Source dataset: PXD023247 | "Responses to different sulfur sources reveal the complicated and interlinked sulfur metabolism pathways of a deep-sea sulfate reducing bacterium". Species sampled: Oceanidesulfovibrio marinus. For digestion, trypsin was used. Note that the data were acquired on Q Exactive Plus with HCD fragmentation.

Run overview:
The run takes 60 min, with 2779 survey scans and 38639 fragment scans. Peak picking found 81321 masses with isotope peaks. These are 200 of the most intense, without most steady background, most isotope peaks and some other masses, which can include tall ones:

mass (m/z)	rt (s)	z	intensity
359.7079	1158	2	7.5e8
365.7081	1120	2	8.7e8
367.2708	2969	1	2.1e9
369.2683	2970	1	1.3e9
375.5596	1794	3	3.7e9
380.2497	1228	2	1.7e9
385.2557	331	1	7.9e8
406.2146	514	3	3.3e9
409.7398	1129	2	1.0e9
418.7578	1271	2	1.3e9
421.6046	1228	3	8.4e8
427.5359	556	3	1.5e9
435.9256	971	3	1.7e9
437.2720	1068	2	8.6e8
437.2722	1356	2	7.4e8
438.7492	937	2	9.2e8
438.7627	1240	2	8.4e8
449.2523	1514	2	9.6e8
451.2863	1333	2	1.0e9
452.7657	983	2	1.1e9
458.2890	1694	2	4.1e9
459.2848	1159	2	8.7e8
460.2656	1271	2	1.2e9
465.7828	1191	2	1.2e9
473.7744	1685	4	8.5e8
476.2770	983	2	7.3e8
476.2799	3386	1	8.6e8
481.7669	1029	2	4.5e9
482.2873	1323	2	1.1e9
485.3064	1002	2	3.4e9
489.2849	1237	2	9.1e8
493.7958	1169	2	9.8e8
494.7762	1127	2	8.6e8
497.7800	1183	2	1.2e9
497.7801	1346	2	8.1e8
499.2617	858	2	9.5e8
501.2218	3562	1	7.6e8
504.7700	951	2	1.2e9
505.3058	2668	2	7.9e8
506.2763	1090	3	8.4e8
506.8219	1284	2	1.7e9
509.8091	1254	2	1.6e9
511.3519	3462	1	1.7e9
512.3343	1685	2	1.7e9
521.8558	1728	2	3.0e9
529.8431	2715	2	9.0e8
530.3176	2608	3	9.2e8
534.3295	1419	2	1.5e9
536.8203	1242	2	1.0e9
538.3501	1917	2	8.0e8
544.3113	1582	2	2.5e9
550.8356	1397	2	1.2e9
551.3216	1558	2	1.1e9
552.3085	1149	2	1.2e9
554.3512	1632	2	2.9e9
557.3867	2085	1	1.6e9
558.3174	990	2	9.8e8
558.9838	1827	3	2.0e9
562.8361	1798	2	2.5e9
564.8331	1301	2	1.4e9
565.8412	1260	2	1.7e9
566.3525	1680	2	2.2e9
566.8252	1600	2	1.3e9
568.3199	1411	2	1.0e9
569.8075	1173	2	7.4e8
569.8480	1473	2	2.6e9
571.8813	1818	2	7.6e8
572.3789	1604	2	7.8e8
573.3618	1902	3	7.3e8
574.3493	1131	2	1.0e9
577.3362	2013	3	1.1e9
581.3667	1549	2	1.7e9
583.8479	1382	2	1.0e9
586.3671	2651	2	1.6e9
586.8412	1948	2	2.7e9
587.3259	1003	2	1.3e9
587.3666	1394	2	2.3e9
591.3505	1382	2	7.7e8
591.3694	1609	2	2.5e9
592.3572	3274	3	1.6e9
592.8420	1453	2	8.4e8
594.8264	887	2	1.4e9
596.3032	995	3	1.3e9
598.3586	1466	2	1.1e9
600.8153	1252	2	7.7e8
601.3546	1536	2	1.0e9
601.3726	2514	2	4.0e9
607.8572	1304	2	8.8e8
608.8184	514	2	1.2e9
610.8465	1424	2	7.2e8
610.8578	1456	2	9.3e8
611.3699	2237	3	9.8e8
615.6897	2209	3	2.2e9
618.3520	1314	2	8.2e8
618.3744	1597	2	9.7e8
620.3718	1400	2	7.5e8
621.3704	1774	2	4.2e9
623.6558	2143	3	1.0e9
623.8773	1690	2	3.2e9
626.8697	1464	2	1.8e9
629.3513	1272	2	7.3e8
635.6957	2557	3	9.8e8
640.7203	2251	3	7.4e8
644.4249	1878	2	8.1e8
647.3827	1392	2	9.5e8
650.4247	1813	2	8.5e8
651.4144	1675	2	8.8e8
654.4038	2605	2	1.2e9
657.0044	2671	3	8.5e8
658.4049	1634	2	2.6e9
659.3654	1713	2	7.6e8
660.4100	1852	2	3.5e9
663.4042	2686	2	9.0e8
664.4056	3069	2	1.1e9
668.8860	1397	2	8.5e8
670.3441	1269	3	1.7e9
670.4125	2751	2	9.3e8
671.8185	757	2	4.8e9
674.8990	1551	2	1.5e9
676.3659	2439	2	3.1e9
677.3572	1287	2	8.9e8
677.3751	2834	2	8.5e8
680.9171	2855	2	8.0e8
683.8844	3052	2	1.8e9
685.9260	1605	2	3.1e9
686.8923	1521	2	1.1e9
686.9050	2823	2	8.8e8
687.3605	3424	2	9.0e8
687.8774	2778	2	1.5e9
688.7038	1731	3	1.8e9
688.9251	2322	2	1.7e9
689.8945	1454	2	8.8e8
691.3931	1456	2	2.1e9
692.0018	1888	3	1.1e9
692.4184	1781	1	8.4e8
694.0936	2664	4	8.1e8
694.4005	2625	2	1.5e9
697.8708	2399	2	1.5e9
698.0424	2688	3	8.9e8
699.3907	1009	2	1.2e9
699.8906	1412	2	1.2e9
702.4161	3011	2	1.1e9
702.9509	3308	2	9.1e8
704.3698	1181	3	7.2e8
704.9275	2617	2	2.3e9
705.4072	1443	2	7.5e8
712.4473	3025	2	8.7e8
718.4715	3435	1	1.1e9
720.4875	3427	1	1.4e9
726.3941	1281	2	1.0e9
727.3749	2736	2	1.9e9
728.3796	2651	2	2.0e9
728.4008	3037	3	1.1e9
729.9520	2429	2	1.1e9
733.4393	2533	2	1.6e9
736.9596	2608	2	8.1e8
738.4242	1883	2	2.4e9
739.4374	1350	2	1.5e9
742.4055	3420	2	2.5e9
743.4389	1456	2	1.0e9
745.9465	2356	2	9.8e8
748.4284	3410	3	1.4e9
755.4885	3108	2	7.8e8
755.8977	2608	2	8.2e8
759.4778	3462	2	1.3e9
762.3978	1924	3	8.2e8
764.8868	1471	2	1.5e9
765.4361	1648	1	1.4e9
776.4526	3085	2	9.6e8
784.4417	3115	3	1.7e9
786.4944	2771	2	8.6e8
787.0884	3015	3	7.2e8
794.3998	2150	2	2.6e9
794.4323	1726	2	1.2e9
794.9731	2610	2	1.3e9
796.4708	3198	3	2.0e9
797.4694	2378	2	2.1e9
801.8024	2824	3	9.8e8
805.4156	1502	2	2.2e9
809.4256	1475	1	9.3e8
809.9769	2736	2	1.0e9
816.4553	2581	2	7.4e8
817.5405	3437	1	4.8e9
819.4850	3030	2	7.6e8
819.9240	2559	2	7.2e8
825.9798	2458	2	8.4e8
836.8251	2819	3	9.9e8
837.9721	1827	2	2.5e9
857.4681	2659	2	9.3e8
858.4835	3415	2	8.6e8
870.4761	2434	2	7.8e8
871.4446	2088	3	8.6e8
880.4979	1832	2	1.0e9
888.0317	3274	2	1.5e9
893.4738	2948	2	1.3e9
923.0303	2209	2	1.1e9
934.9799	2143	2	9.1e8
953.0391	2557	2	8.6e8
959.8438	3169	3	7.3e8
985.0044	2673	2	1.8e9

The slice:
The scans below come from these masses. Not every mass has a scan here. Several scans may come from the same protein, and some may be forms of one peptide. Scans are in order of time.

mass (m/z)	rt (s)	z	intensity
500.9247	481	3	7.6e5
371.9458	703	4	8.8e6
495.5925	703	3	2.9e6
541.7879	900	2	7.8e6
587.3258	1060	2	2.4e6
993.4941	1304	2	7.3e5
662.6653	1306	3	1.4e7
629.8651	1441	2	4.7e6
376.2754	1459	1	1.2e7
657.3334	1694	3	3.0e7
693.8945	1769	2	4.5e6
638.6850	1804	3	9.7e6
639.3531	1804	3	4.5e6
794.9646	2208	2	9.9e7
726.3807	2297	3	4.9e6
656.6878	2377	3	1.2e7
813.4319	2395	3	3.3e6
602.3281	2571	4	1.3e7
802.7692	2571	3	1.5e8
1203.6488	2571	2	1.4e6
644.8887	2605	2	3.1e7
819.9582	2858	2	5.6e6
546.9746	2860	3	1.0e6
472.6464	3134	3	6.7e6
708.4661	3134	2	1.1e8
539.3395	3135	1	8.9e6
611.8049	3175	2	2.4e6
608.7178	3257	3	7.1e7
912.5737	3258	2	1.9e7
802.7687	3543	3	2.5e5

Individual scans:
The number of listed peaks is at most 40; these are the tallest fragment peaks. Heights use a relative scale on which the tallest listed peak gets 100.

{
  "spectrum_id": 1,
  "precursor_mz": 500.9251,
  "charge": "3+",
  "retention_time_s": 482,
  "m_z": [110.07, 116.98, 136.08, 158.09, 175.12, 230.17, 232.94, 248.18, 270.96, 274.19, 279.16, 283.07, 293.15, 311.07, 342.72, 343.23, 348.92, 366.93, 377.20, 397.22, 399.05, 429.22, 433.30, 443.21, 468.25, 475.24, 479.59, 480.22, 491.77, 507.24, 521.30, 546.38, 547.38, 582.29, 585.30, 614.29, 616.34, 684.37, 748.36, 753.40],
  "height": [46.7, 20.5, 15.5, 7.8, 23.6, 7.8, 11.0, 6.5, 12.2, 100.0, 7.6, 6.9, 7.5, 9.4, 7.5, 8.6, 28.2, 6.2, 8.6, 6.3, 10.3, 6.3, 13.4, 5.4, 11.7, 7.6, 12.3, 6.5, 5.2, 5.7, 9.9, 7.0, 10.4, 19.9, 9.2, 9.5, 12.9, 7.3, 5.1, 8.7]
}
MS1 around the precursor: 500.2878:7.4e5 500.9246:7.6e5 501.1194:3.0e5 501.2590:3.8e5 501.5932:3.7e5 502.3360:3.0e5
Shortlist:
#1 [TMT6plex]-AM[Oxidation]HYHQVDVR | high
Source protein: Malate synthase G (glcB, A0ABX6NK01)
Identified fragments:
110.07  imm H
136.08  imm Y
158.09  y1-NH3
175.12  y1
230.17  intact tag
274.19  y2
293.15  b3++
377.20  y6++
443.21  b5++
479.59  precursor-CH4SO+++
480.22  int HQVD
507.24  b6++
521.30  b3-CH4SO
585.30  b3
614.29  b8++
616.34  y5
684.37  b4-CH4SO
748.36  b4
753.40  y6

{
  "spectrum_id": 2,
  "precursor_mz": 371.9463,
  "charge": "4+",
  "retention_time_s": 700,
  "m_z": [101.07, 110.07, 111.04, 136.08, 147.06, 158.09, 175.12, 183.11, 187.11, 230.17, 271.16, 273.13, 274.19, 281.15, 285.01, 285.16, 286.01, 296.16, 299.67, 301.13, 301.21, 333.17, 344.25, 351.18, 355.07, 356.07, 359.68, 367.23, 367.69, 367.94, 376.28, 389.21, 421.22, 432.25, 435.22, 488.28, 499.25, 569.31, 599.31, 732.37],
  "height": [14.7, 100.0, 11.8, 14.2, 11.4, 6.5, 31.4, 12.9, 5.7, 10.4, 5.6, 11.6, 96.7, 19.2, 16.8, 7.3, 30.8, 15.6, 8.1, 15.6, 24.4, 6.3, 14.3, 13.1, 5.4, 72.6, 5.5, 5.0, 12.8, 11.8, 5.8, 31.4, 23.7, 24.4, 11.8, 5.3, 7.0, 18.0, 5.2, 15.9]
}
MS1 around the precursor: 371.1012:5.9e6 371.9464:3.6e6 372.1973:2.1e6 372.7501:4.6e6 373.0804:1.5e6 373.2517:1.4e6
Against scan 1, the neutral mass is about 16.00 Da lighter. Recurring here: that scan's y1 and y2. Moved by the same mass, divided by the ion's charge: that scan's b3 to 569.31, b3++ to 285.16, b4 to 732.37, b5++ to 435.22, b6++ to 499.25.
Shortlist:
#1 [TMT6plex]-AMHYHQVDVR | high
Source protein: Malate synthase G (glcB, A0ABX6NK01)
Identified fragments:
101.07  imm Q
110.07  imm H
136.08  imm Y
158.09  y1-NH3
175.12  y1
230.17  intact tag
273.13  int HY-CO
274.19  y2
285.16  b3++
299.67  y5-H2O++
301.13  int HY
301.21  b1
333.17  b6+++
367.69  precursor-NH3++++
367.94  precursor-NH3++++ iso1
389.21  y3
432.25  b2
435.22  b5++
488.28  y4
499.25  b6++
569.31  b3
599.31  y5-NH3
732.37  b4

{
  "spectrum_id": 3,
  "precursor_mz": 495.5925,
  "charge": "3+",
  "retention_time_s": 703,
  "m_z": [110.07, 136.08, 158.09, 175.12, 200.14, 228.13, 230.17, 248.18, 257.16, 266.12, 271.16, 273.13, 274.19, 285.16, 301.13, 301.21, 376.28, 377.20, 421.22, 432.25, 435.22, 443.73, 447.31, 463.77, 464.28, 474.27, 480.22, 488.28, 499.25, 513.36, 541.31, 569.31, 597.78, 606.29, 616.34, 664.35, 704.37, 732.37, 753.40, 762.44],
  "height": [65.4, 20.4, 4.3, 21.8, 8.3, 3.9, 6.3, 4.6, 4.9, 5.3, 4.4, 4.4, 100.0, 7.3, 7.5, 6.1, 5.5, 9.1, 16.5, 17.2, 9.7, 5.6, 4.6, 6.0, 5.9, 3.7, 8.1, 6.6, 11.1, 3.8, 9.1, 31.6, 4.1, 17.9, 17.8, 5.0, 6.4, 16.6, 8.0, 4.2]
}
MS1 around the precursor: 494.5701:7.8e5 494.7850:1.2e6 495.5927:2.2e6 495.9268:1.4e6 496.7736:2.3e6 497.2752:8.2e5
The same neutral mass as scan 2, at another charge and at about the same time. Recurring here: that scan's b3, b3++, b4, b5++, b6++, y1, y2 and y4.
Shortlist:
#1 [TMT6plex]-AMHYHQVDVR | high
Source protein: Malate synthase G (glcB, A0ABX6NK01)
Identified fragments:
110.07  imm H
136.08  imm Y
158.09  y1-NH3
175.12  y1
200.14  int QV-CO
228.13  int QV
230.17  intact tag
257.16  y2-NH3
266.12  int HQ
273.13  int HY-CO
274.19  y2
285.16  b3++
301.13  int HY
301.21  b1
377.20  y6++
432.25  b2
435.22  b5++
480.22  int HQVD
488.28  y4
499.25  b6++
541.31  a3
569.31  b3
597.78  b8-NH3++
606.29  b8++
616.34  y5
704.37  a4
732.37  b4
753.40  y6

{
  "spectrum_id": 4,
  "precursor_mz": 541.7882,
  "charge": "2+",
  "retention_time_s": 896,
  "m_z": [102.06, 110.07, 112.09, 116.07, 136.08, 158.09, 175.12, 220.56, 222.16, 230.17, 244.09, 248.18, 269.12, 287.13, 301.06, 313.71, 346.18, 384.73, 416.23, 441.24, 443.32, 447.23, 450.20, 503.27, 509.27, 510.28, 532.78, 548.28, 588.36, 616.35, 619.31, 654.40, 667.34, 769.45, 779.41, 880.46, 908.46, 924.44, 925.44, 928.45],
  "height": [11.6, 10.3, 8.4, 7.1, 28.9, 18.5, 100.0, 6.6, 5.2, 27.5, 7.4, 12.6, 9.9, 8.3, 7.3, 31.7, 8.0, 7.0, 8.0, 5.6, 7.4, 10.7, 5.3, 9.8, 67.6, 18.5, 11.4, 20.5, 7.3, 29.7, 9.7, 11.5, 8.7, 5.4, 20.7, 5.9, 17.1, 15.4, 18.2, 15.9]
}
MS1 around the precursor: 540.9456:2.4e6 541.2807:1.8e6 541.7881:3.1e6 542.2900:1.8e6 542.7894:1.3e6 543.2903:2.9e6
Shortlist:
#1 [TMT6plex]-GESLYER | high
Source protein: Transcriptional regulator (DQK91_10890, A0A6P1ZFY7)
Identified fragments:
102.06  imm E
112.09  imm R-NH3
136.08  imm Y
158.09  y1-NH3
175.12  y1
230.17  intact tag
287.13  y2-NH3
416.23  b2
450.20  y3-NH3
503.27  b3
532.78  precursor-H2O++
588.36  a4
616.35  b4
667.34  y5
779.41  b5
880.46  a6
908.46  b6

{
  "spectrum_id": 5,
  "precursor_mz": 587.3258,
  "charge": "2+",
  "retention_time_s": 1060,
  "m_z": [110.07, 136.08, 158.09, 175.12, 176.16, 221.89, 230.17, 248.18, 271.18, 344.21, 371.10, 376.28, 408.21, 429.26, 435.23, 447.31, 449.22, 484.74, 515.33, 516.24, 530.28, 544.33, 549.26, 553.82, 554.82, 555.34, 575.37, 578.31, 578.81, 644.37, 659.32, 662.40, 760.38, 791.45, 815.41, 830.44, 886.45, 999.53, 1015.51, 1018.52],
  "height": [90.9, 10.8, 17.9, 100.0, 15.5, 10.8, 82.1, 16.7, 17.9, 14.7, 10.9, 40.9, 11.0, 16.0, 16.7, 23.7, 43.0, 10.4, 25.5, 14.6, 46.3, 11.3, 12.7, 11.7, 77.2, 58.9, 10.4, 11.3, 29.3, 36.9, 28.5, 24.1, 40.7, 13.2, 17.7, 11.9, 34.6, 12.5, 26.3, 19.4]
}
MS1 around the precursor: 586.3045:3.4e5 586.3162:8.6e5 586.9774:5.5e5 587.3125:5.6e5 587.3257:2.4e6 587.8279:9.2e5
Shortlist:
#1 [TMT6plex]-NADEVGAIR | high
Source protein: Small ribosomal subunit protein uS5 (rpsE, A0A6P1ZFA3)
Identified fragments:
158.09  y1-NH3
175.12  y1
230.17  intact tag
271.18  y2-NH3
344.21  b1
515.33  y5
530.28  b3
578.31  precursor-H2O++
578.81  precursor-NH3++
644.37  y6
659.32  b4
815.41  b6
830.44  y8
886.45  b7
999.53  b8

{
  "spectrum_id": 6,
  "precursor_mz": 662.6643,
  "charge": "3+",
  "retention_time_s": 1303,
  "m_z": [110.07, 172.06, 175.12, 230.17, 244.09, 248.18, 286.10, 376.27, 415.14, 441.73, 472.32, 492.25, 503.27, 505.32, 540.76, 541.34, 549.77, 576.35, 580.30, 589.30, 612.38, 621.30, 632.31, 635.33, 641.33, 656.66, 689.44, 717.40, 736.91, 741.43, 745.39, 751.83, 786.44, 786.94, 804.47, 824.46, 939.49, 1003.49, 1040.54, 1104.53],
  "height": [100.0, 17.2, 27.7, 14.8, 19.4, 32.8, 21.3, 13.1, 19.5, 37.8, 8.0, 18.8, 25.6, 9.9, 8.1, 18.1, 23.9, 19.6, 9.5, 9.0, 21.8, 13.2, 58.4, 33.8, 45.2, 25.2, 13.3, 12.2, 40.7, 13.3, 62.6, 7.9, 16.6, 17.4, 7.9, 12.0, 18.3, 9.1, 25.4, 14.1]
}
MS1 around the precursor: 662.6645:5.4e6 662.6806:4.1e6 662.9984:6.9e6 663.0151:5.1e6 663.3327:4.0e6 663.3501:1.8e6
Shortlist:
#1 [TMT6plex]-TGDEIHTDM[Oxidation]EAGPVLR | high
Source protein: Malate synthase G (glcB, A0ABX6NK01)
Identified fragments:
110.07  imm H
175.12  y1
230.17  intact tag
441.73  b6++
492.25  b7++
503.27  b3
540.76  b8-H2O++
541.34  y5
549.77  b8++
589.30  y11-CH4SO++
612.38  y6
621.30  y11++
632.31  b4
641.33  precursor-CH4SO+++
656.66  precursor-H2O+++
717.40  a5
741.43  y7
745.39  b5
751.83  b12++
824.46  y8-CH4SO
939.49  y9-CH4SO
1003.49  y9
1040.54  y10-CH4SO
1104.53  y10

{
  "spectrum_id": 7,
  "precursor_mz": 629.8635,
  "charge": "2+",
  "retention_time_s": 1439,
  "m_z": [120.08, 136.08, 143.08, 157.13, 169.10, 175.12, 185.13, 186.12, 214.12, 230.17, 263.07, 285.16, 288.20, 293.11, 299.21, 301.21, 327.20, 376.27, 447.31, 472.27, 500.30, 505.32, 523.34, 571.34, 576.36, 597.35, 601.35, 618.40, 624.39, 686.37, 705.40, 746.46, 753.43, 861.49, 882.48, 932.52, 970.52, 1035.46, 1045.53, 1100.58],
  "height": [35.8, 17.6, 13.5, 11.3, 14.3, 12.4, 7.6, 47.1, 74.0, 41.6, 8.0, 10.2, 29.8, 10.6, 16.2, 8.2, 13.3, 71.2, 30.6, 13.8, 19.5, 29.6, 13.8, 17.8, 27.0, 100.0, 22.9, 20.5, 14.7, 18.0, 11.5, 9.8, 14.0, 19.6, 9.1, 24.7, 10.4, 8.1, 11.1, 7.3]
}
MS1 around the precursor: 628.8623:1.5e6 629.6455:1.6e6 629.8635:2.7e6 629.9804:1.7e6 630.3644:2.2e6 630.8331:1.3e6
Shortlist:
#1 AAAIADQLEK[TMT6plex] | high
Source protein: Ribosome-binding ATPase YchF (ychF, A0A6P1ZN81)
Identified fragments:
143.08  b2
186.12  a3
214.12  b3
230.17  intact tag
299.21  a4
327.20  b4
376.27  y1
505.32  y2
618.40  y3
746.46  y4
861.49  y5
932.52  y6

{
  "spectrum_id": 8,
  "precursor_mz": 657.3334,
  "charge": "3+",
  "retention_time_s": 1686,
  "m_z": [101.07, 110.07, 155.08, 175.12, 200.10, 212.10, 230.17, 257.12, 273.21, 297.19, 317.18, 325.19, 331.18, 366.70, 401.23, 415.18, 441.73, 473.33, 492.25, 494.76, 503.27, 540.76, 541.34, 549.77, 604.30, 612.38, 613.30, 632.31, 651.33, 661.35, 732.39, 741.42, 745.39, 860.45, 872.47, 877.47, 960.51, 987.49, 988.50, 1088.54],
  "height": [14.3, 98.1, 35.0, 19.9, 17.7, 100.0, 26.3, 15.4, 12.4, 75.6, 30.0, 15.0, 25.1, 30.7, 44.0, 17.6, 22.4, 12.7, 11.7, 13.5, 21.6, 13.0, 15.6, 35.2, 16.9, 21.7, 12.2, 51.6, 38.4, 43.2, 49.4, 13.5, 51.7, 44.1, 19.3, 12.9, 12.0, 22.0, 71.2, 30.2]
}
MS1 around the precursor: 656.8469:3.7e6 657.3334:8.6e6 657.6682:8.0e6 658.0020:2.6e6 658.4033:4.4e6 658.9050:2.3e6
Relative to scan 6, the neutral mass is about 15.99 Da lighter. Shared peaks include scan 6's b5, b6++, b7++, b8++, y1, y5, y6 and y7. Moved by the same mass, divided by the ion's charge: that scan's y9 to 987.49, y10 to 1088.54, y11++ to 613.30.
Shortlist:
#1 [TMT6plex]-TGDEIHTDMEAGPVLR | high
Source protein: Malate synthase G (glcB, A0ABX6NK01)
Identified fragments:
110.07  imm H
155.08  int GP
175.12  y1
230.17  intact tag
325.19  int AGPV
441.73  b6++
492.25  b7++
503.27  b3
540.76  b8-H2O++
541.34  y5
549.77  b8++
604.30  y11-H2O++
612.38  y6
613.30  y11++
632.31  b4
651.33  precursor-H2O+++
741.42  y7
745.39  b5
872.47  y8
987.49  y9
1088.54  y10

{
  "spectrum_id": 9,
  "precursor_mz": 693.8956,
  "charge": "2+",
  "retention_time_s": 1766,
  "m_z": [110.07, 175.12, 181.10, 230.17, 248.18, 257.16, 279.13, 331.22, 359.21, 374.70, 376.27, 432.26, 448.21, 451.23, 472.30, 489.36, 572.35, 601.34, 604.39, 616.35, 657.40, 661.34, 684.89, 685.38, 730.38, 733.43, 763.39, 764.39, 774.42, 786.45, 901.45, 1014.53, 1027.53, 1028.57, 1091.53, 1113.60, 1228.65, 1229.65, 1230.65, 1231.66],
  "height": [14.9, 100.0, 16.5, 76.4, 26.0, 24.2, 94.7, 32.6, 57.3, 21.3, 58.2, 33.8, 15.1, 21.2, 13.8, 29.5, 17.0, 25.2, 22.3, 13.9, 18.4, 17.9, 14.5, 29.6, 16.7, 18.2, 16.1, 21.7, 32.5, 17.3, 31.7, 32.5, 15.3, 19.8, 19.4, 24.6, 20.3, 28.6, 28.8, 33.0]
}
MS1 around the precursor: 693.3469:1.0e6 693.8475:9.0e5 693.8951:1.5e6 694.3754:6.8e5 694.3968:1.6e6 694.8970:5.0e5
Shortlist:
#1 [TMT6plex]-ELEENGLVVR | high
Source protein: Transcriptional regulator (DQK91_10890, A0A6P1ZFY7)
Identified fragments:
175.12  y1
230.17  intact tag
257.16  y2-NH3
331.22  a1
359.21  b1
472.30  b2
601.34  b3
657.40  y6
684.89  precursor-H2O++
685.38  precursor-NH3++
730.38  b4
786.45  y7
901.45  b6
1014.53  b7
1028.57  y9
1113.60  b8

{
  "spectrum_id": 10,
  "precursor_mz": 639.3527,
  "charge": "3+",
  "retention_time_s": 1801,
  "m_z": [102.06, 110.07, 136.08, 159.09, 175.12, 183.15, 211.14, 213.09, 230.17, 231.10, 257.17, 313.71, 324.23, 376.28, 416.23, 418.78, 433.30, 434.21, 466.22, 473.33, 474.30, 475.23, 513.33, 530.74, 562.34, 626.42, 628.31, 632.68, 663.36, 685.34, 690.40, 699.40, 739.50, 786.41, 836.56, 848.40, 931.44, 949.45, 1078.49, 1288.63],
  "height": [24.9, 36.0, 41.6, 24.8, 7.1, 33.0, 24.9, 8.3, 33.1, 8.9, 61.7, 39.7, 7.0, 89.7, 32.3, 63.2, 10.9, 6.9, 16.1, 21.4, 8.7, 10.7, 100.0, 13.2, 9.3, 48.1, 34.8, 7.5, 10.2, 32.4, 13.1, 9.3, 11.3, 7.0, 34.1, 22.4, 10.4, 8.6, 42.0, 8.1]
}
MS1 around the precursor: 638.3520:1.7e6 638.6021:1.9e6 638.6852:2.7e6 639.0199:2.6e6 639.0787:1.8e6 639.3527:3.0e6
Shortlist:
#1 [TMT6plex]-GEPN[Deamidated]GYTEPILHK[TMT6plex] selected as M+2 | fairly high
Source protein: Malate synthase G (glcB, A0ABX6NK01)
Identified fragments:
102.06  imm E
110.07  imm H
136.08  imm Y
183.15  int PI-CO
211.14  int PI
213.09  int PN[Deamidated]
230.17  intact tag
231.10  int TE
257.17  y2++
313.71  y3++
324.23  int PIL
376.28  y1
416.23  b2
418.78  y5++
474.30  y6-H2O++
513.33  y2
626.42  y3
628.31  b4
632.68  precursor-H2O+++
685.34  b5
739.50  y4
836.56  y5
848.40  b6
931.44  b7-H2O
949.45  b7
1078.49  b8
1288.63  b10

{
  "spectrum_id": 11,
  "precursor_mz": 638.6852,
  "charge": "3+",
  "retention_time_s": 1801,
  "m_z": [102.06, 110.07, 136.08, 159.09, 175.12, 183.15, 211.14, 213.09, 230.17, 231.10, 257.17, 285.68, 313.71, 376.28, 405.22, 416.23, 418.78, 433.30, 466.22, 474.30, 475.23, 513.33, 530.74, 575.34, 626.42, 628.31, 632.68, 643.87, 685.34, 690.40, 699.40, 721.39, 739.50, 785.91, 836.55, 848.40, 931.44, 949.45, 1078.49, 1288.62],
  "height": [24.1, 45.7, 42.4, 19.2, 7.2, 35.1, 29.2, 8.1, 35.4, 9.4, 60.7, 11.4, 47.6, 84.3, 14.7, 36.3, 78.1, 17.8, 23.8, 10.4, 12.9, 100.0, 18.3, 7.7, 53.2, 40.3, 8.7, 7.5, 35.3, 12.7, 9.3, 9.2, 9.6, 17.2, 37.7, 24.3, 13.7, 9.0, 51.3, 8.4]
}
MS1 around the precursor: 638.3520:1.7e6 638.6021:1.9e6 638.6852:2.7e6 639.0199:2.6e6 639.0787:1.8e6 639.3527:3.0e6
Shortlist:
#1 [TMT6plex]-GEPN[Deamidated]GYTEPILHK[TMT6plex] | high
Source protein: Malate synthase G (glcB, A0ABX6NK01)
Identified fragments:
102.06  imm E
110.07  imm H
136.08  imm Y
183.15  int PI-CO
211.14  int PI
213.09  int PN[Deamidated]
230.17  intact tag
231.10  int TE
257.17  y2++
313.71  y3++
376.28  y1
416.23  b2
418.78  y5++
474.30  y6-H2O++
513.33  y2
626.42  y3
628.31  b4
632.68  precursor-H2O+++
643.87  y9++
685.34  b5
739.50  y4
836.55  y5
848.40  b6
931.44  b7-H2O
949.45  b7
1078.49  b8
1288.62  b10

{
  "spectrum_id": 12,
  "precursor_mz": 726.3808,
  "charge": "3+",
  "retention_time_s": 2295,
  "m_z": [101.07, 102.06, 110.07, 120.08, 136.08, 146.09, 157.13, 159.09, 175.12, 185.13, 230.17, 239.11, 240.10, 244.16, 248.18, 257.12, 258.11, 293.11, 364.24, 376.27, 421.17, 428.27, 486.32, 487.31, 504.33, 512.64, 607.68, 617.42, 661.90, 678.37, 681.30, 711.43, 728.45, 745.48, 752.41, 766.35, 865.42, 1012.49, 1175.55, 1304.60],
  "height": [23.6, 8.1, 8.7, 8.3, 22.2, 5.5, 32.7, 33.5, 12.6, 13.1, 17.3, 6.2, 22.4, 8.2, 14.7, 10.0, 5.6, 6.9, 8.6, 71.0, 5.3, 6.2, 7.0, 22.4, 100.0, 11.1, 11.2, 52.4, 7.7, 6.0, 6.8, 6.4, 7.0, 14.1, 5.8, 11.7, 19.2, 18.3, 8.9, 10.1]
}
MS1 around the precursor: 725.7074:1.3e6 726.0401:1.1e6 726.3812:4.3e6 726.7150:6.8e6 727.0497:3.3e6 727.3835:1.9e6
Shortlist:
#1 ALWEEHVFYEQQLQK[TMT6plex] | high
Source protein: DUF465 domain-containing protein (DQK91_12040, A0A6P1ZIU7)
Identified fragments:
101.07  imm Q
102.06  imm E
110.07  imm H
120.08  imm F
136.08  imm Y
157.13  a2
159.09  imm W
185.13  b2
230.17  intact tag
240.10  int EQ-H2O
244.16  y2-NH3++
257.12  int QQ
258.11  int EQ
293.11  int YE
376.27  y1
421.17  int YEQ
486.32  y2-H2O
487.31  y2-NH3
504.33  y2
617.42  y3
728.45  y4-NH3
745.48  y4
766.35  b6
865.42  b7
1012.49  b8
1175.55  b9
1304.60  b10

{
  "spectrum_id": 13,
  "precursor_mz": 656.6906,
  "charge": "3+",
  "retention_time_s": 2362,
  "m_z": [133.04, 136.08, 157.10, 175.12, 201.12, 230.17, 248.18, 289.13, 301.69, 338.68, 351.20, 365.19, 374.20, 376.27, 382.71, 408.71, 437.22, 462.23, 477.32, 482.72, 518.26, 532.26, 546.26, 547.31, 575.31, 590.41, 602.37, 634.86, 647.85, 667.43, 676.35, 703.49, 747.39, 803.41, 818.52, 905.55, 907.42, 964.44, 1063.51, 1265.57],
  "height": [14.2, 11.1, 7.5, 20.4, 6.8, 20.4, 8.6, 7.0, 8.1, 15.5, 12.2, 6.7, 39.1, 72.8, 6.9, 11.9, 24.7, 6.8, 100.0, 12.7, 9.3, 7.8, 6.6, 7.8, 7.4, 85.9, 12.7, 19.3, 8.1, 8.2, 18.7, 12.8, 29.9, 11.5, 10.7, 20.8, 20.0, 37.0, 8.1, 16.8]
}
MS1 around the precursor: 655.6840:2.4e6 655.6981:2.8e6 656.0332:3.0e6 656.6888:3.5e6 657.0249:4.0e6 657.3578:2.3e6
Shortlist:
#1 [TMT6plex]-AVM[Oxidation]EAC[Carbamidomethyl]GVSDILTK[TMT6plex] | high
Source protein: Small ribosomal subunit protein uS5 (rpsE, A0A6P1ZFA3)
Identified fragments:
133.04  imm C(cam)
157.10  int GV
230.17  intact tag
376.27  y1
477.32  y2
547.31  b3
590.41  y3
676.35  b4
703.49  y4
747.39  b5
818.52  y5
905.55  y6
907.42  b6
964.44  b7
1063.51  b8
1265.57  b10

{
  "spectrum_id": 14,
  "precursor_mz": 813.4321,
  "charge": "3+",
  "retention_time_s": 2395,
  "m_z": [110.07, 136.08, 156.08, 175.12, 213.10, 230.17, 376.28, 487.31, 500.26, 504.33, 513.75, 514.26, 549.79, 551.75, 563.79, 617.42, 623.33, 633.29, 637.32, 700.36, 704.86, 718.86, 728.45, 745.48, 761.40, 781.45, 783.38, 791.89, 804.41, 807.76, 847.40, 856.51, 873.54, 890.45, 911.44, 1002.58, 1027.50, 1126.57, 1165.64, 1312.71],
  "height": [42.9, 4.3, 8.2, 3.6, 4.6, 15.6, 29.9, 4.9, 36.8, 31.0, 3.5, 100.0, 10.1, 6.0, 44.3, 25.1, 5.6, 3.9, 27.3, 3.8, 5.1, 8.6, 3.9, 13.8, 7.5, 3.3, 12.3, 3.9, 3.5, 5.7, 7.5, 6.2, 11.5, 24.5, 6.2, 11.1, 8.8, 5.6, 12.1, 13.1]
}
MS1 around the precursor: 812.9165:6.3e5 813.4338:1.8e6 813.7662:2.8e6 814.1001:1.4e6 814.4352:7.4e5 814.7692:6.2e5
Compared with scan 12, the neutral mass is about 261.15 Da heavier. Shared peaks include that scan's y1, y2, y3 and y4. Moved by the same mass: that scan's b6 to 1027.50, b7 to 1126.57.
Shortlist:
#1 [TMT6plex]-ALW[Dioxidation]EEHVFYEQQLQK[TMT6plex] | fairly high
Source protein: DUF465 domain-containing protein (DQK91_12040, A0A6P1ZIU7)
Identified fragments:
110.07  imm H
136.08  imm Y
230.17  intact tag
376.28  y1
487.31  y2-NH3
504.33  y2
514.26  b6++
563.79  b7++
617.42  y3
637.32  b8++
718.86  b9++
728.45  y4-NH3
745.48  y4
761.40  b4
783.38  b10++
807.76  precursor-NH3+++
847.40  b11++
856.51  y5-NH3
873.54  y5
890.45  b5
911.44  b12++
1002.58  y6
1027.50  b6
1126.57  b7
1165.64  y7
1312.71  y8

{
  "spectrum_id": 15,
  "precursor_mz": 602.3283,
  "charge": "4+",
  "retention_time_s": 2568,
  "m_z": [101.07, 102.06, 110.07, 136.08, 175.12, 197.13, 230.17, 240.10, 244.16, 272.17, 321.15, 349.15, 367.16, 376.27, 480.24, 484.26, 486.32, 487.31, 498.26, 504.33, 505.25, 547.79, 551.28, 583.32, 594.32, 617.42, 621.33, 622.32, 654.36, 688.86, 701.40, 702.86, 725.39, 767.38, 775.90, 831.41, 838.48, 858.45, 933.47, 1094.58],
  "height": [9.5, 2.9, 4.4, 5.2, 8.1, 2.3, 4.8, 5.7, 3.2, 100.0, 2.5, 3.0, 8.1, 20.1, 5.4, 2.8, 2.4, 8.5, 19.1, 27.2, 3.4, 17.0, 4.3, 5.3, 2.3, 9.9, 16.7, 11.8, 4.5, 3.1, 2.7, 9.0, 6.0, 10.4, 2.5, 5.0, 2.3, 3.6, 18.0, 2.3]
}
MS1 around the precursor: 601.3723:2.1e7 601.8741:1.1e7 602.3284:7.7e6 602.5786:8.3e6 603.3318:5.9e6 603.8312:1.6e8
Against scan 12, this peptide measures about 229.16 Da heavier. Recurring here: scan 12's y1, y2 and y3. Moved by the same mass: scan 12's b7 to 1094.58.
Shortlist:
#1 [TMT6plex]-ALWEEHVFYEQQLQK[TMT6plex] | high
Source protein: DUF465 domain-containing protein (DQK91_12040, A0A6P1ZIU7)
Identified fragments:
101.07  imm Q
102.06  imm E
110.07  imm H
136.08  imm Y
230.17  intact tag
244.16  y2-NH3++
376.27  y1
486.32  y2-H2O
487.31  y2-NH3
498.26  b6++
504.33  y2
547.79  b7++
583.32  y7++
617.42  y3
621.33  b8++
702.86  b9++
767.38  b10++
831.41  b11++
858.45  b5
1094.58  b7

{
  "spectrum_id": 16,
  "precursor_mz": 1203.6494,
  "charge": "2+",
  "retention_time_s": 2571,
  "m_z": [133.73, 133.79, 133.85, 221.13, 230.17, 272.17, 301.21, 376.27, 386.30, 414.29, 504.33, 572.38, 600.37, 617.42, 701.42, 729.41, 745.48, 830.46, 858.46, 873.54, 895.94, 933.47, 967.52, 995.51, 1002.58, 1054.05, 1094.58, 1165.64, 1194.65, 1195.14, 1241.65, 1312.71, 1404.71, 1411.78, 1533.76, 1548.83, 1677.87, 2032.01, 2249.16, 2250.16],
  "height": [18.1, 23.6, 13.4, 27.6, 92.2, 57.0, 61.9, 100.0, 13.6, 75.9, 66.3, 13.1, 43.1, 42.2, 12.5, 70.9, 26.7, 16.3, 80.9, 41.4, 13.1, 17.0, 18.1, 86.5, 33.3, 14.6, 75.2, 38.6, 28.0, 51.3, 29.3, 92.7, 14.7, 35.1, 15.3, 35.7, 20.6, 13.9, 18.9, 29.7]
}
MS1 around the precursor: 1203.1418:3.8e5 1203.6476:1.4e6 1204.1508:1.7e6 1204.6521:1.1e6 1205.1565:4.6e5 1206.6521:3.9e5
The same neutral mass as scan 15, in a different charge state and at about the same time. Recurring here: that scan's b5, b7, y1, y2 and y3.
Shortlist:
#1 [TMT6plex]-ALWEEHVFYEQQLQK[TMT6plex] | high
Source protein: DUF465 domain-containing protein (DQK91_12040, A0A6P1ZIU7)
Identified fragments:
230.17  intact tag
301.21  b1
376.27  y1
386.30  a2
414.29  b2
504.33  y2
572.38  a3
600.37  b3
617.42  y3
701.42  a4
729.41  b4
745.48  y4
830.46  a5
858.46  b5
873.54  y5
967.52  a6
995.51  b6
1002.58  y6
1094.58  b7
1165.64  y7
1194.65  precursor-H2O++
1195.14  precursor-NH3++
1241.65  b8
1312.71  y8
1404.71  b9
1411.78  y9
1533.76  b10
1548.83  y10
1677.87  y11

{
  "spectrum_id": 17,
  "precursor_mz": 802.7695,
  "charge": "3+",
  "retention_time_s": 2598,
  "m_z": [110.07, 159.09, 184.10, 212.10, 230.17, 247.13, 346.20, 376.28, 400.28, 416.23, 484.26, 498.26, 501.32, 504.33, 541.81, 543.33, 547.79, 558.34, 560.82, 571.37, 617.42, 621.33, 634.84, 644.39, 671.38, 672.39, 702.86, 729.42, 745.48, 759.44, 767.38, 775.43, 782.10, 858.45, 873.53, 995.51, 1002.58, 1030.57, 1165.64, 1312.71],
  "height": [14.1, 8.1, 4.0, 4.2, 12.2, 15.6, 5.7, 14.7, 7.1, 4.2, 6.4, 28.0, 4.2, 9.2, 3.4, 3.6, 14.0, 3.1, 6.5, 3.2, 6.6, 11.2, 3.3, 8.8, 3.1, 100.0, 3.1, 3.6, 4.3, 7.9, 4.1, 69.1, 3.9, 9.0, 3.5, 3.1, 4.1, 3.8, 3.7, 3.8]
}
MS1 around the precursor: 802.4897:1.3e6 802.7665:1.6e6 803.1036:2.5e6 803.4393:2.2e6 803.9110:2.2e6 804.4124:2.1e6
The same neutral mass as scan 16, in a different charge state and at about the same time. The peaks in common include scan 16's y1, y2, y3, y4, y5, y6, y7 and y8.
Shortlist:
#1 [TMT6plex]-ALWEEHVFYEQQLQK[TMT6plex] | high
Source protein: DUF465 domain-containing protein (DQK91_12040, A0A6P1ZIU7)
Identified fragments:
110.07  imm H
159.09  imm W
230.17  intact tag
376.28  y1
498.26  b6++
504.33  y2
547.79  b7++
617.42  y3
621.33  b8++
702.86  b9++
745.48  y4
767.38  b10++
858.45  b5
873.53  y5
995.51  b6
1002.58  y6
1165.64  y7
1312.71  y8

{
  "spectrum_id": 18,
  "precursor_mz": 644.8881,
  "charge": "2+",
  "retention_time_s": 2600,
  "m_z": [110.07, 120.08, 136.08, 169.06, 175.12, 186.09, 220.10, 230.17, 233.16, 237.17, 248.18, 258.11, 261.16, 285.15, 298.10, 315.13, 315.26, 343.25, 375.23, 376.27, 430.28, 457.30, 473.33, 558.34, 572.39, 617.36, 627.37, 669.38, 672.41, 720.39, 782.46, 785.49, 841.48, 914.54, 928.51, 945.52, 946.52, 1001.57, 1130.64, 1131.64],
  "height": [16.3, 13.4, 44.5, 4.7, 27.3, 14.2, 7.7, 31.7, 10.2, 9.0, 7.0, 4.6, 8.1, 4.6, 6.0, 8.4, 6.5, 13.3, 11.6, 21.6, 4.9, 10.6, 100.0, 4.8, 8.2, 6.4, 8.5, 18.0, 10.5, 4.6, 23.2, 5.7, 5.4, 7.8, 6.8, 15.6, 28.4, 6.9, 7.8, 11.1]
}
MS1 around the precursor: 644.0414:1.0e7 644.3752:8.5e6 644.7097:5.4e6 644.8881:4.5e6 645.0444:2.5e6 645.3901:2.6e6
Shortlist:
#1 [TMT6plex]-LSIELESIR | high
Source protein: Uncharacterized protein (DQK91_08585, A0A6P1ZIJ4)
Identified fragments:
175.12  y1
230.17  intact tag
315.26  a1
343.25  b1
375.23  y3
430.28  b2
617.36  y5
672.41  b4
785.49  b5
841.48  y7-H2O
914.54  b6
928.51  y8-H2O
946.52  y8
1001.57  b7
Likely co-fragmented peptide: [TMT6plex]-LNPDLYVGQEVPK[TMT6plex] [z=3] - y1 376.27, b2 457.30, y2 473.33, y3 572.39, b4 669.38, b5 782.46, b6 945.52

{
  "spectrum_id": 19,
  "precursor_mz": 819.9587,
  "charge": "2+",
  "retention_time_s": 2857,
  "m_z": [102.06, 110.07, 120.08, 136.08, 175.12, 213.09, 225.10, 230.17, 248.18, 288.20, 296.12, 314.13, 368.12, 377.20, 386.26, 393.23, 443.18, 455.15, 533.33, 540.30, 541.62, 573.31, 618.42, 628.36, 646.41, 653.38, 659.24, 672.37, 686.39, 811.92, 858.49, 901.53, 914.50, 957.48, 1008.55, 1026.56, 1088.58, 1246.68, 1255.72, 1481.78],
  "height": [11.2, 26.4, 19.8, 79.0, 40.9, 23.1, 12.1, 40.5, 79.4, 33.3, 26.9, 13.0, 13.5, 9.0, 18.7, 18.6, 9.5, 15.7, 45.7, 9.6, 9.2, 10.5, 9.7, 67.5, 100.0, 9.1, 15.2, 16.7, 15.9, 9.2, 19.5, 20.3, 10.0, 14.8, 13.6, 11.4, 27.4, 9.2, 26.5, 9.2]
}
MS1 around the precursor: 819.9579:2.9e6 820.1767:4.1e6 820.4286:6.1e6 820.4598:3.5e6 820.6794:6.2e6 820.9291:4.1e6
Shortlist:
#1 [TMT6plex]-YFLAEEGGALALR | fairly high
Source protein: Malate synthase G (glcB, A0ABX6NK01)
Identified fragments:
102.06  imm E
120.08  imm F
136.08  imm Y
175.12  y1
230.17  intact tag
288.20  y2
393.23  b1
540.30  b2
653.38  b3
1246.68  y12

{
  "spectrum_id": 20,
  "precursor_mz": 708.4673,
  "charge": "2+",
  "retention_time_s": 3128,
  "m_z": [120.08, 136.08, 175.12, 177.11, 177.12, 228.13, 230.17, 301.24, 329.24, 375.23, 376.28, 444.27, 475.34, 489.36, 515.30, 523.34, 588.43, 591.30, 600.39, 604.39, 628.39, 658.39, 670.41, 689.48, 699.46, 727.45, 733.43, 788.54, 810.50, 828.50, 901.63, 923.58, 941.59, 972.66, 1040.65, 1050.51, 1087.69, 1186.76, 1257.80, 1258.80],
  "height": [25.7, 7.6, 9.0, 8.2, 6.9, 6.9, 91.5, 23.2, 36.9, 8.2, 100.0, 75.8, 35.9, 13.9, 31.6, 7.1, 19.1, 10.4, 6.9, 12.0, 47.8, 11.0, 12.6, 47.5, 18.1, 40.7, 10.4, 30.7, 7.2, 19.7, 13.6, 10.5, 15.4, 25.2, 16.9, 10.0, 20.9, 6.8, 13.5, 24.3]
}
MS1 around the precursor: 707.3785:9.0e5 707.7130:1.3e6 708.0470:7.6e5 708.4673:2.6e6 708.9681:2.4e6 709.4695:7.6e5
Shortlist:
#1 [TMT6plex]-VDALVTLVK[TMT6plex] | high
Source protein: Ribosome-binding ATPase YchF (ychF, A0A6P1ZN81)
Identified fragments:
230.17  intact tag
301.24  a1
329.24  b1
376.28  y1
444.27  b2
475.34  y2
515.30  b3
588.43  y3
600.39  a4
628.39  b4
689.48  y4
699.46  precursor-H2O++
727.45  b5
788.54  y5
810.50  b6-H2O
828.50  b6
901.63  y6
923.58  b7-H2O
941.59  b7
972.66  y7
1040.65  b8
1087.69  y8

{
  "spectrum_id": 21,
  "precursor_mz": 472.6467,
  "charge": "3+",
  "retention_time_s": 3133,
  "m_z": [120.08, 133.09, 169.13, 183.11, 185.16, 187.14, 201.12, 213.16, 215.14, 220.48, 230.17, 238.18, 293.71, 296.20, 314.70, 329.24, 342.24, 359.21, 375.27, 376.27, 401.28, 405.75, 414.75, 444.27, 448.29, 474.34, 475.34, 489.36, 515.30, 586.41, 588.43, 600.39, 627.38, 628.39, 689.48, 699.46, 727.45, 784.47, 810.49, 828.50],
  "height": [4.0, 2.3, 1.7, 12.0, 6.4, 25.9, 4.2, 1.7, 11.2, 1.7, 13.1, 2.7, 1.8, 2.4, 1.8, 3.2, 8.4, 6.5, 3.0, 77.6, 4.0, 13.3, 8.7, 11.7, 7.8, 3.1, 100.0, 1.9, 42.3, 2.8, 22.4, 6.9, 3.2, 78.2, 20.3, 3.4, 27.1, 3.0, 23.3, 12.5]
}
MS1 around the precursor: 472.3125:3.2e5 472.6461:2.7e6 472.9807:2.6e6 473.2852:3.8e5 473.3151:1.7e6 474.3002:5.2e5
The same neutral mass as scan 20, at another charge and at about the same time. Recurring here: scan 20's b3, b4, b5, b6, y1, y2, y3 and y4.
Shortlist:
#1 [TMT6plex]-VDALVTLVK[TMT6plex] | high
Source protein: Ribosome-binding ATPase YchF (ychF, A0A6P1ZN81)
Identified fragments:
183.11  int VT-H2O
185.16  int LV-CO
187.14  int TL-CO
201.12  int VT
213.16  int LV
215.14  int TL
230.17  intact tag
238.18  y2++
329.24  b1
376.27  y1
444.27  b2
475.34  y2
515.30  b3
588.43  y3
600.39  a4
628.39  b4
689.48  y4
699.46  a5
727.45  b5
810.49  b6-H2O
828.50  b6

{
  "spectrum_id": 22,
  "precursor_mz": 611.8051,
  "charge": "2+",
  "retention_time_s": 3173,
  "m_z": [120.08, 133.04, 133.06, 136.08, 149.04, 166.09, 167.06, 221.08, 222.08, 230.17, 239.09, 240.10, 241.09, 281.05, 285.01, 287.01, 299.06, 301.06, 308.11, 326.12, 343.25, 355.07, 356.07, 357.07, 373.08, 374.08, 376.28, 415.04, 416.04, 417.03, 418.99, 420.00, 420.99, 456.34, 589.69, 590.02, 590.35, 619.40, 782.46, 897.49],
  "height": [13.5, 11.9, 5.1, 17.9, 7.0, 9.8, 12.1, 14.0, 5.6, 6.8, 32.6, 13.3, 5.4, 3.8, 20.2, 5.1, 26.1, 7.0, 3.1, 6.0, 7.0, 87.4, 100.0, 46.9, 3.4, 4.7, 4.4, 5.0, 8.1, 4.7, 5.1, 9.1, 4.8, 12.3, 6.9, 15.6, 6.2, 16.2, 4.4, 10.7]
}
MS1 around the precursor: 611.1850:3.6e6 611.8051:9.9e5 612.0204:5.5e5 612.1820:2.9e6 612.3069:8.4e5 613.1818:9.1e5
Shortlist:
#1 [TMT6plex]-ILYYDC[Carbamidomethyl]F | fairly high
Source protein: Putative nickel insertion protein (larC, A0ABX6NDQ7)
Identified fragments:
120.08  imm F
133.04  imm C(cam)
136.08  imm Y
166.09  y1
230.17  intact tag
308.11  y2-H2O
326.12  y2
343.25  b1
456.34  b2
619.40  b3
782.46  b4
897.49  b5

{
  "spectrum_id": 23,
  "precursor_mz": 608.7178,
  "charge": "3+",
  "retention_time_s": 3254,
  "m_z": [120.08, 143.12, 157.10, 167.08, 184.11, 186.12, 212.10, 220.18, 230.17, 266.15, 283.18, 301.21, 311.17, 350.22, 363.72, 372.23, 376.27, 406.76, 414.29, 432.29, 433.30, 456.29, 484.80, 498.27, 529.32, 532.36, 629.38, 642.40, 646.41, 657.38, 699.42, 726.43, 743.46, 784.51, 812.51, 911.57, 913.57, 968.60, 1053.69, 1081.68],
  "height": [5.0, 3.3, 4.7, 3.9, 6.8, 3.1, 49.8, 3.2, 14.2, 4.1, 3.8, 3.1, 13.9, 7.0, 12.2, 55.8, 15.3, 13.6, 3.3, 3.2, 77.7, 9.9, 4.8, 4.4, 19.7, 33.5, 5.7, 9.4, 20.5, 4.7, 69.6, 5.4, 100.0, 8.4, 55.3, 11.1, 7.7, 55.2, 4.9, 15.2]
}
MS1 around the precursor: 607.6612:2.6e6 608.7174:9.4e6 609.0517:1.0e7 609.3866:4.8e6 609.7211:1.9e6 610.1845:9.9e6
Shortlist:
#1 [TMT6plex]-ALDIGIVGLPNVGK[TMT6plex] | high
Source protein: Ribosome-binding ATPase YchF (ychF, A0A6P1ZN81)
Identified fragments:
157.10  int VG
184.11  int PN-CO
212.10  int PN
230.17  intact tag
301.21  b1
311.17  int PNV
363.72  y5-NH3++
372.23  y5++
376.27  y1
414.29  b2
433.30  y2
529.32  b3
532.36  y3
629.38  y4-NH3
642.40  b4
646.41  y4
699.42  b5
726.43  y5-NH3
743.46  y5
784.51  a6
812.51  b6
911.57  b7
913.57  y7
968.60  b8
1053.69  a9
1081.68  b9

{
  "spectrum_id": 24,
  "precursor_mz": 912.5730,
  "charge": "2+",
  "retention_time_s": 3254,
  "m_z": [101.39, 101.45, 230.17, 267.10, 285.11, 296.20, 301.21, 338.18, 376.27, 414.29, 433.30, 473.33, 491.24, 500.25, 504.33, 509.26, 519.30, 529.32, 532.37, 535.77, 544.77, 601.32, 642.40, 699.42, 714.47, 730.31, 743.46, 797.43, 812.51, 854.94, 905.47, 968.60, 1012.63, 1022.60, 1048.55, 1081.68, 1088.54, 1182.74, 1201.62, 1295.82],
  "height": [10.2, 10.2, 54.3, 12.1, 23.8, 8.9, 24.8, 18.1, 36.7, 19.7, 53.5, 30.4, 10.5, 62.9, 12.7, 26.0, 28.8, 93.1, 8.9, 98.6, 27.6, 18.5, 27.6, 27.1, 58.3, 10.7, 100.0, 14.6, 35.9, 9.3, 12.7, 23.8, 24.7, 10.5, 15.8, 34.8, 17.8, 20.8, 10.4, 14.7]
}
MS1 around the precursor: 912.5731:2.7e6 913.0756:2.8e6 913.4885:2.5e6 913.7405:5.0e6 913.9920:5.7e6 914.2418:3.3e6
Same neutral mass as scan 23, at another charge and at about the same time. Shared peaks include scan 23's b5, b6, b8, b9, y1, y2, y3 and y5.
Shortlist:
#1 [TMT6plex]-ALDIGIVGLPNVGK[TMT6plex] | high
Source protein: Ribosome-binding ATPase YchF (ychF, A0A6P1ZN81)
Identified fragments:
230.17  intact tag
301.21  b1
376.27  y1
414.29  b2
433.30  y2
529.32  b3
532.37  y3
642.40  b4
699.42  b5
743.46  y5
812.51  b6
968.60  b8
1012.63  y8
1081.68  b9
1182.74  y10
1295.82  y11
Likely co-fragmented peptide: [TMT6plex]-STTPDGQTALLSVIDITDGNATLDGNHPLAGK[TMT6plex] [z=4] - y3 504.33, b3 519.30, y5 714.47, y8 1022.60, b9 1088.54, b10 1201.62

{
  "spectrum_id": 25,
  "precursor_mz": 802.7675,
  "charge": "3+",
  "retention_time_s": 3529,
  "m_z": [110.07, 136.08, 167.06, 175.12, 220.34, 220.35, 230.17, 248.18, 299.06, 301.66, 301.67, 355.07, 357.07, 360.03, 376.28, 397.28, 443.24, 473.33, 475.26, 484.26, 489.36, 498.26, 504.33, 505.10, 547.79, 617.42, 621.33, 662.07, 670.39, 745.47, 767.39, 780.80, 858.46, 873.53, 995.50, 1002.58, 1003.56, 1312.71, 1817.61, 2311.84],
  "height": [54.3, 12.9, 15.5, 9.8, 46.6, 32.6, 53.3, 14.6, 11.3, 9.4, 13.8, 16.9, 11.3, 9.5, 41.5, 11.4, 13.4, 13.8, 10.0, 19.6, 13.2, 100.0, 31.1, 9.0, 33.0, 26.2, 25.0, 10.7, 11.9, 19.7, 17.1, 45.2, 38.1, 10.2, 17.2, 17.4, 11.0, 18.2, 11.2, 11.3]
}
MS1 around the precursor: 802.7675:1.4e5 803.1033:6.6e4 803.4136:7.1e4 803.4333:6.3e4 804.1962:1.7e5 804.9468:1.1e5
The same neutral mass as scan 15, at another charge, but 16 min later. The peaks in common include scan 15's b5, b6++, b7++, b8++, b10++, y1, y2 and y3.
Shortlist:
#1 [TMT6plex]-ALWEEHVFYEQQLQK[TMT6plex] | high
Source protein: DUF465 domain-containing protein (DQK91_12040, A0A6P1ZIU7)
Identified fragments:
110.07  imm H
136.08  imm Y
230.17  intact tag
376.28  y1
498.26  b6++
504.33  y2
547.79  b7++
617.42  y3
621.33  b8++
745.47  y4
767.39  b10++
858.46  b5
873.53  y5
995.50  b6
1002.58  y6
1312.71  y8

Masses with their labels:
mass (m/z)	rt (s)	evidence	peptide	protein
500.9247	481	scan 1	[TMT6plex]-AM[Oxidation]HYHQVDVR	glcB
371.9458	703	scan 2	[TMT6plex]-AMHYHQVDVR	glcB
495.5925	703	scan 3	[TMT6plex]-AMHYHQVDVR	glcB
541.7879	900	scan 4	[TMT6plex]-GESLYER	Transcriptional regulator (A0A6P1ZFY7)
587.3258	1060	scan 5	[TMT6plex]-NADEVGAIR	rpsE
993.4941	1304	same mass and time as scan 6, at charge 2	[TMT6plex]-TGDEIHTDM[Oxidation]EAGPVLR	glcB
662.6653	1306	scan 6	[TMT6plex]-TGDEIHTDM[Oxidation]EAGPVLR	glcB
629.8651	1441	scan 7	AAAIADQLEK[TMT6plex]	ychF
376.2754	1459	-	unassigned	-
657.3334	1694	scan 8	[TMT6plex]-TGDEIHTDMEAGPVLR	glcB
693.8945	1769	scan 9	[TMT6plex]-ELEENGLVVR	Transcriptional regulator (A0A6P1ZFY7)
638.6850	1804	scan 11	[TMT6plex]-GEPN[Deamidated]GYTEPILHK[TMT6plex]	glcB
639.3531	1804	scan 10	[TMT6plex]-GEPN[Deamidated]GYTEPILHK[TMT6plex] selected as M+2	glcB
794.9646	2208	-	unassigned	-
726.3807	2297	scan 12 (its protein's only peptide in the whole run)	ALWEEHVFYEQQLQK[TMT6plex]	DUF465 domain-containing protein (A0A6P1ZIU7) (rests on one peptide)
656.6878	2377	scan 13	[TMT6plex]-AVM[Oxidation]EAC[Carbamidomethyl]GVSDILTK[TMT6plex]	rpsE
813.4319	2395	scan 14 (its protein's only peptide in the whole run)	[TMT6plex]-ALW[Dioxidation]EEHVFYEQQLQK[TMT6plex]	DUF465 domain-containing protein (A0A6P1ZIU7) (rests on one peptide)
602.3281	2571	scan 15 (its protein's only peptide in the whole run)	[TMT6plex]-ALWEEHVFYEQQLQK[TMT6plex]	DUF465 domain-containing protein (A0A6P1ZIU7) (rests on one peptide)
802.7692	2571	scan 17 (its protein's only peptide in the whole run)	[TMT6plex]-ALWEEHVFYEQQLQK[TMT6plex]	DUF465 domain-containing protein (A0A6P1ZIU7) (rests on one peptide)
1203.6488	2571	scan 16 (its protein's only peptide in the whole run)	[TMT6plex]-ALWEEHVFYEQQLQK[TMT6plex]	DUF465 domain-containing protein (A0A6P1ZIU7) (rests on one peptide)
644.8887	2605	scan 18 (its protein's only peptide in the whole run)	[TMT6plex]-LSIELESIR	Uncharacterized protein (A0A6P1ZIJ4) (rests on one peptide)
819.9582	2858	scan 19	[TMT6plex]-YFLAEEGGALALR	glcB
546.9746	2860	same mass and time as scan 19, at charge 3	[TMT6plex]-YFLAEEGGALALR	glcB
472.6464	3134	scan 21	[TMT6plex]-VDALVTLVK[TMT6plex]	ychF
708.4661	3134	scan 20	[TMT6plex]-VDALVTLVK[TMT6plex]	ychF
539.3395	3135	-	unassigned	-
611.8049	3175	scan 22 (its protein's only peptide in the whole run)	[TMT6plex]-ILYYDC[Carbamidomethyl]F	larC (rests on one peptide)
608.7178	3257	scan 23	[TMT6plex]-ALDIGIVGLPNVGK[TMT6plex]	ychF
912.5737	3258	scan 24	[TMT6plex]-ALDIGIVGLPNVGK[TMT6plex]	ychF
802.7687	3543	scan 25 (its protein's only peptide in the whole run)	[TMT6plex]-ALWEEHVFYEQQLQK[TMT6plex]	DUF465 domain-containing protein (A0A6P1ZIU7) (rests on one peptide)

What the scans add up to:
- Scans 1, 2, 3, 6, 8, 10, 11 and 19: 4 peptides of Malate synthase G (glcB, A0ABX6NK01). These scans cover residues 191-203, 463-478, 551-560 and 703-715 of its 727 residues.
- Scans 4 and 9: 2 peptides of Transcriptional regulator (DQK91_10890, A0A6P1ZFY7). These scans cover residues 14-20 and 74-83 of its 130 residues.
- Scans 5 and 13: 2 peptides of Small ribosomal subunit protein uS5 (rpsE, A0A6P1ZFA3). These scans cover residues 110-123 and 146-154 of its 163 residues.
- Scans 7, 20, 21, 23 and 24: 3 peptides of Ribosome-binding ATPase YchF (ychF, A0A6P1ZN81). These scans cover residues 2-15, 52-60 and 157-166 of its 364 residues.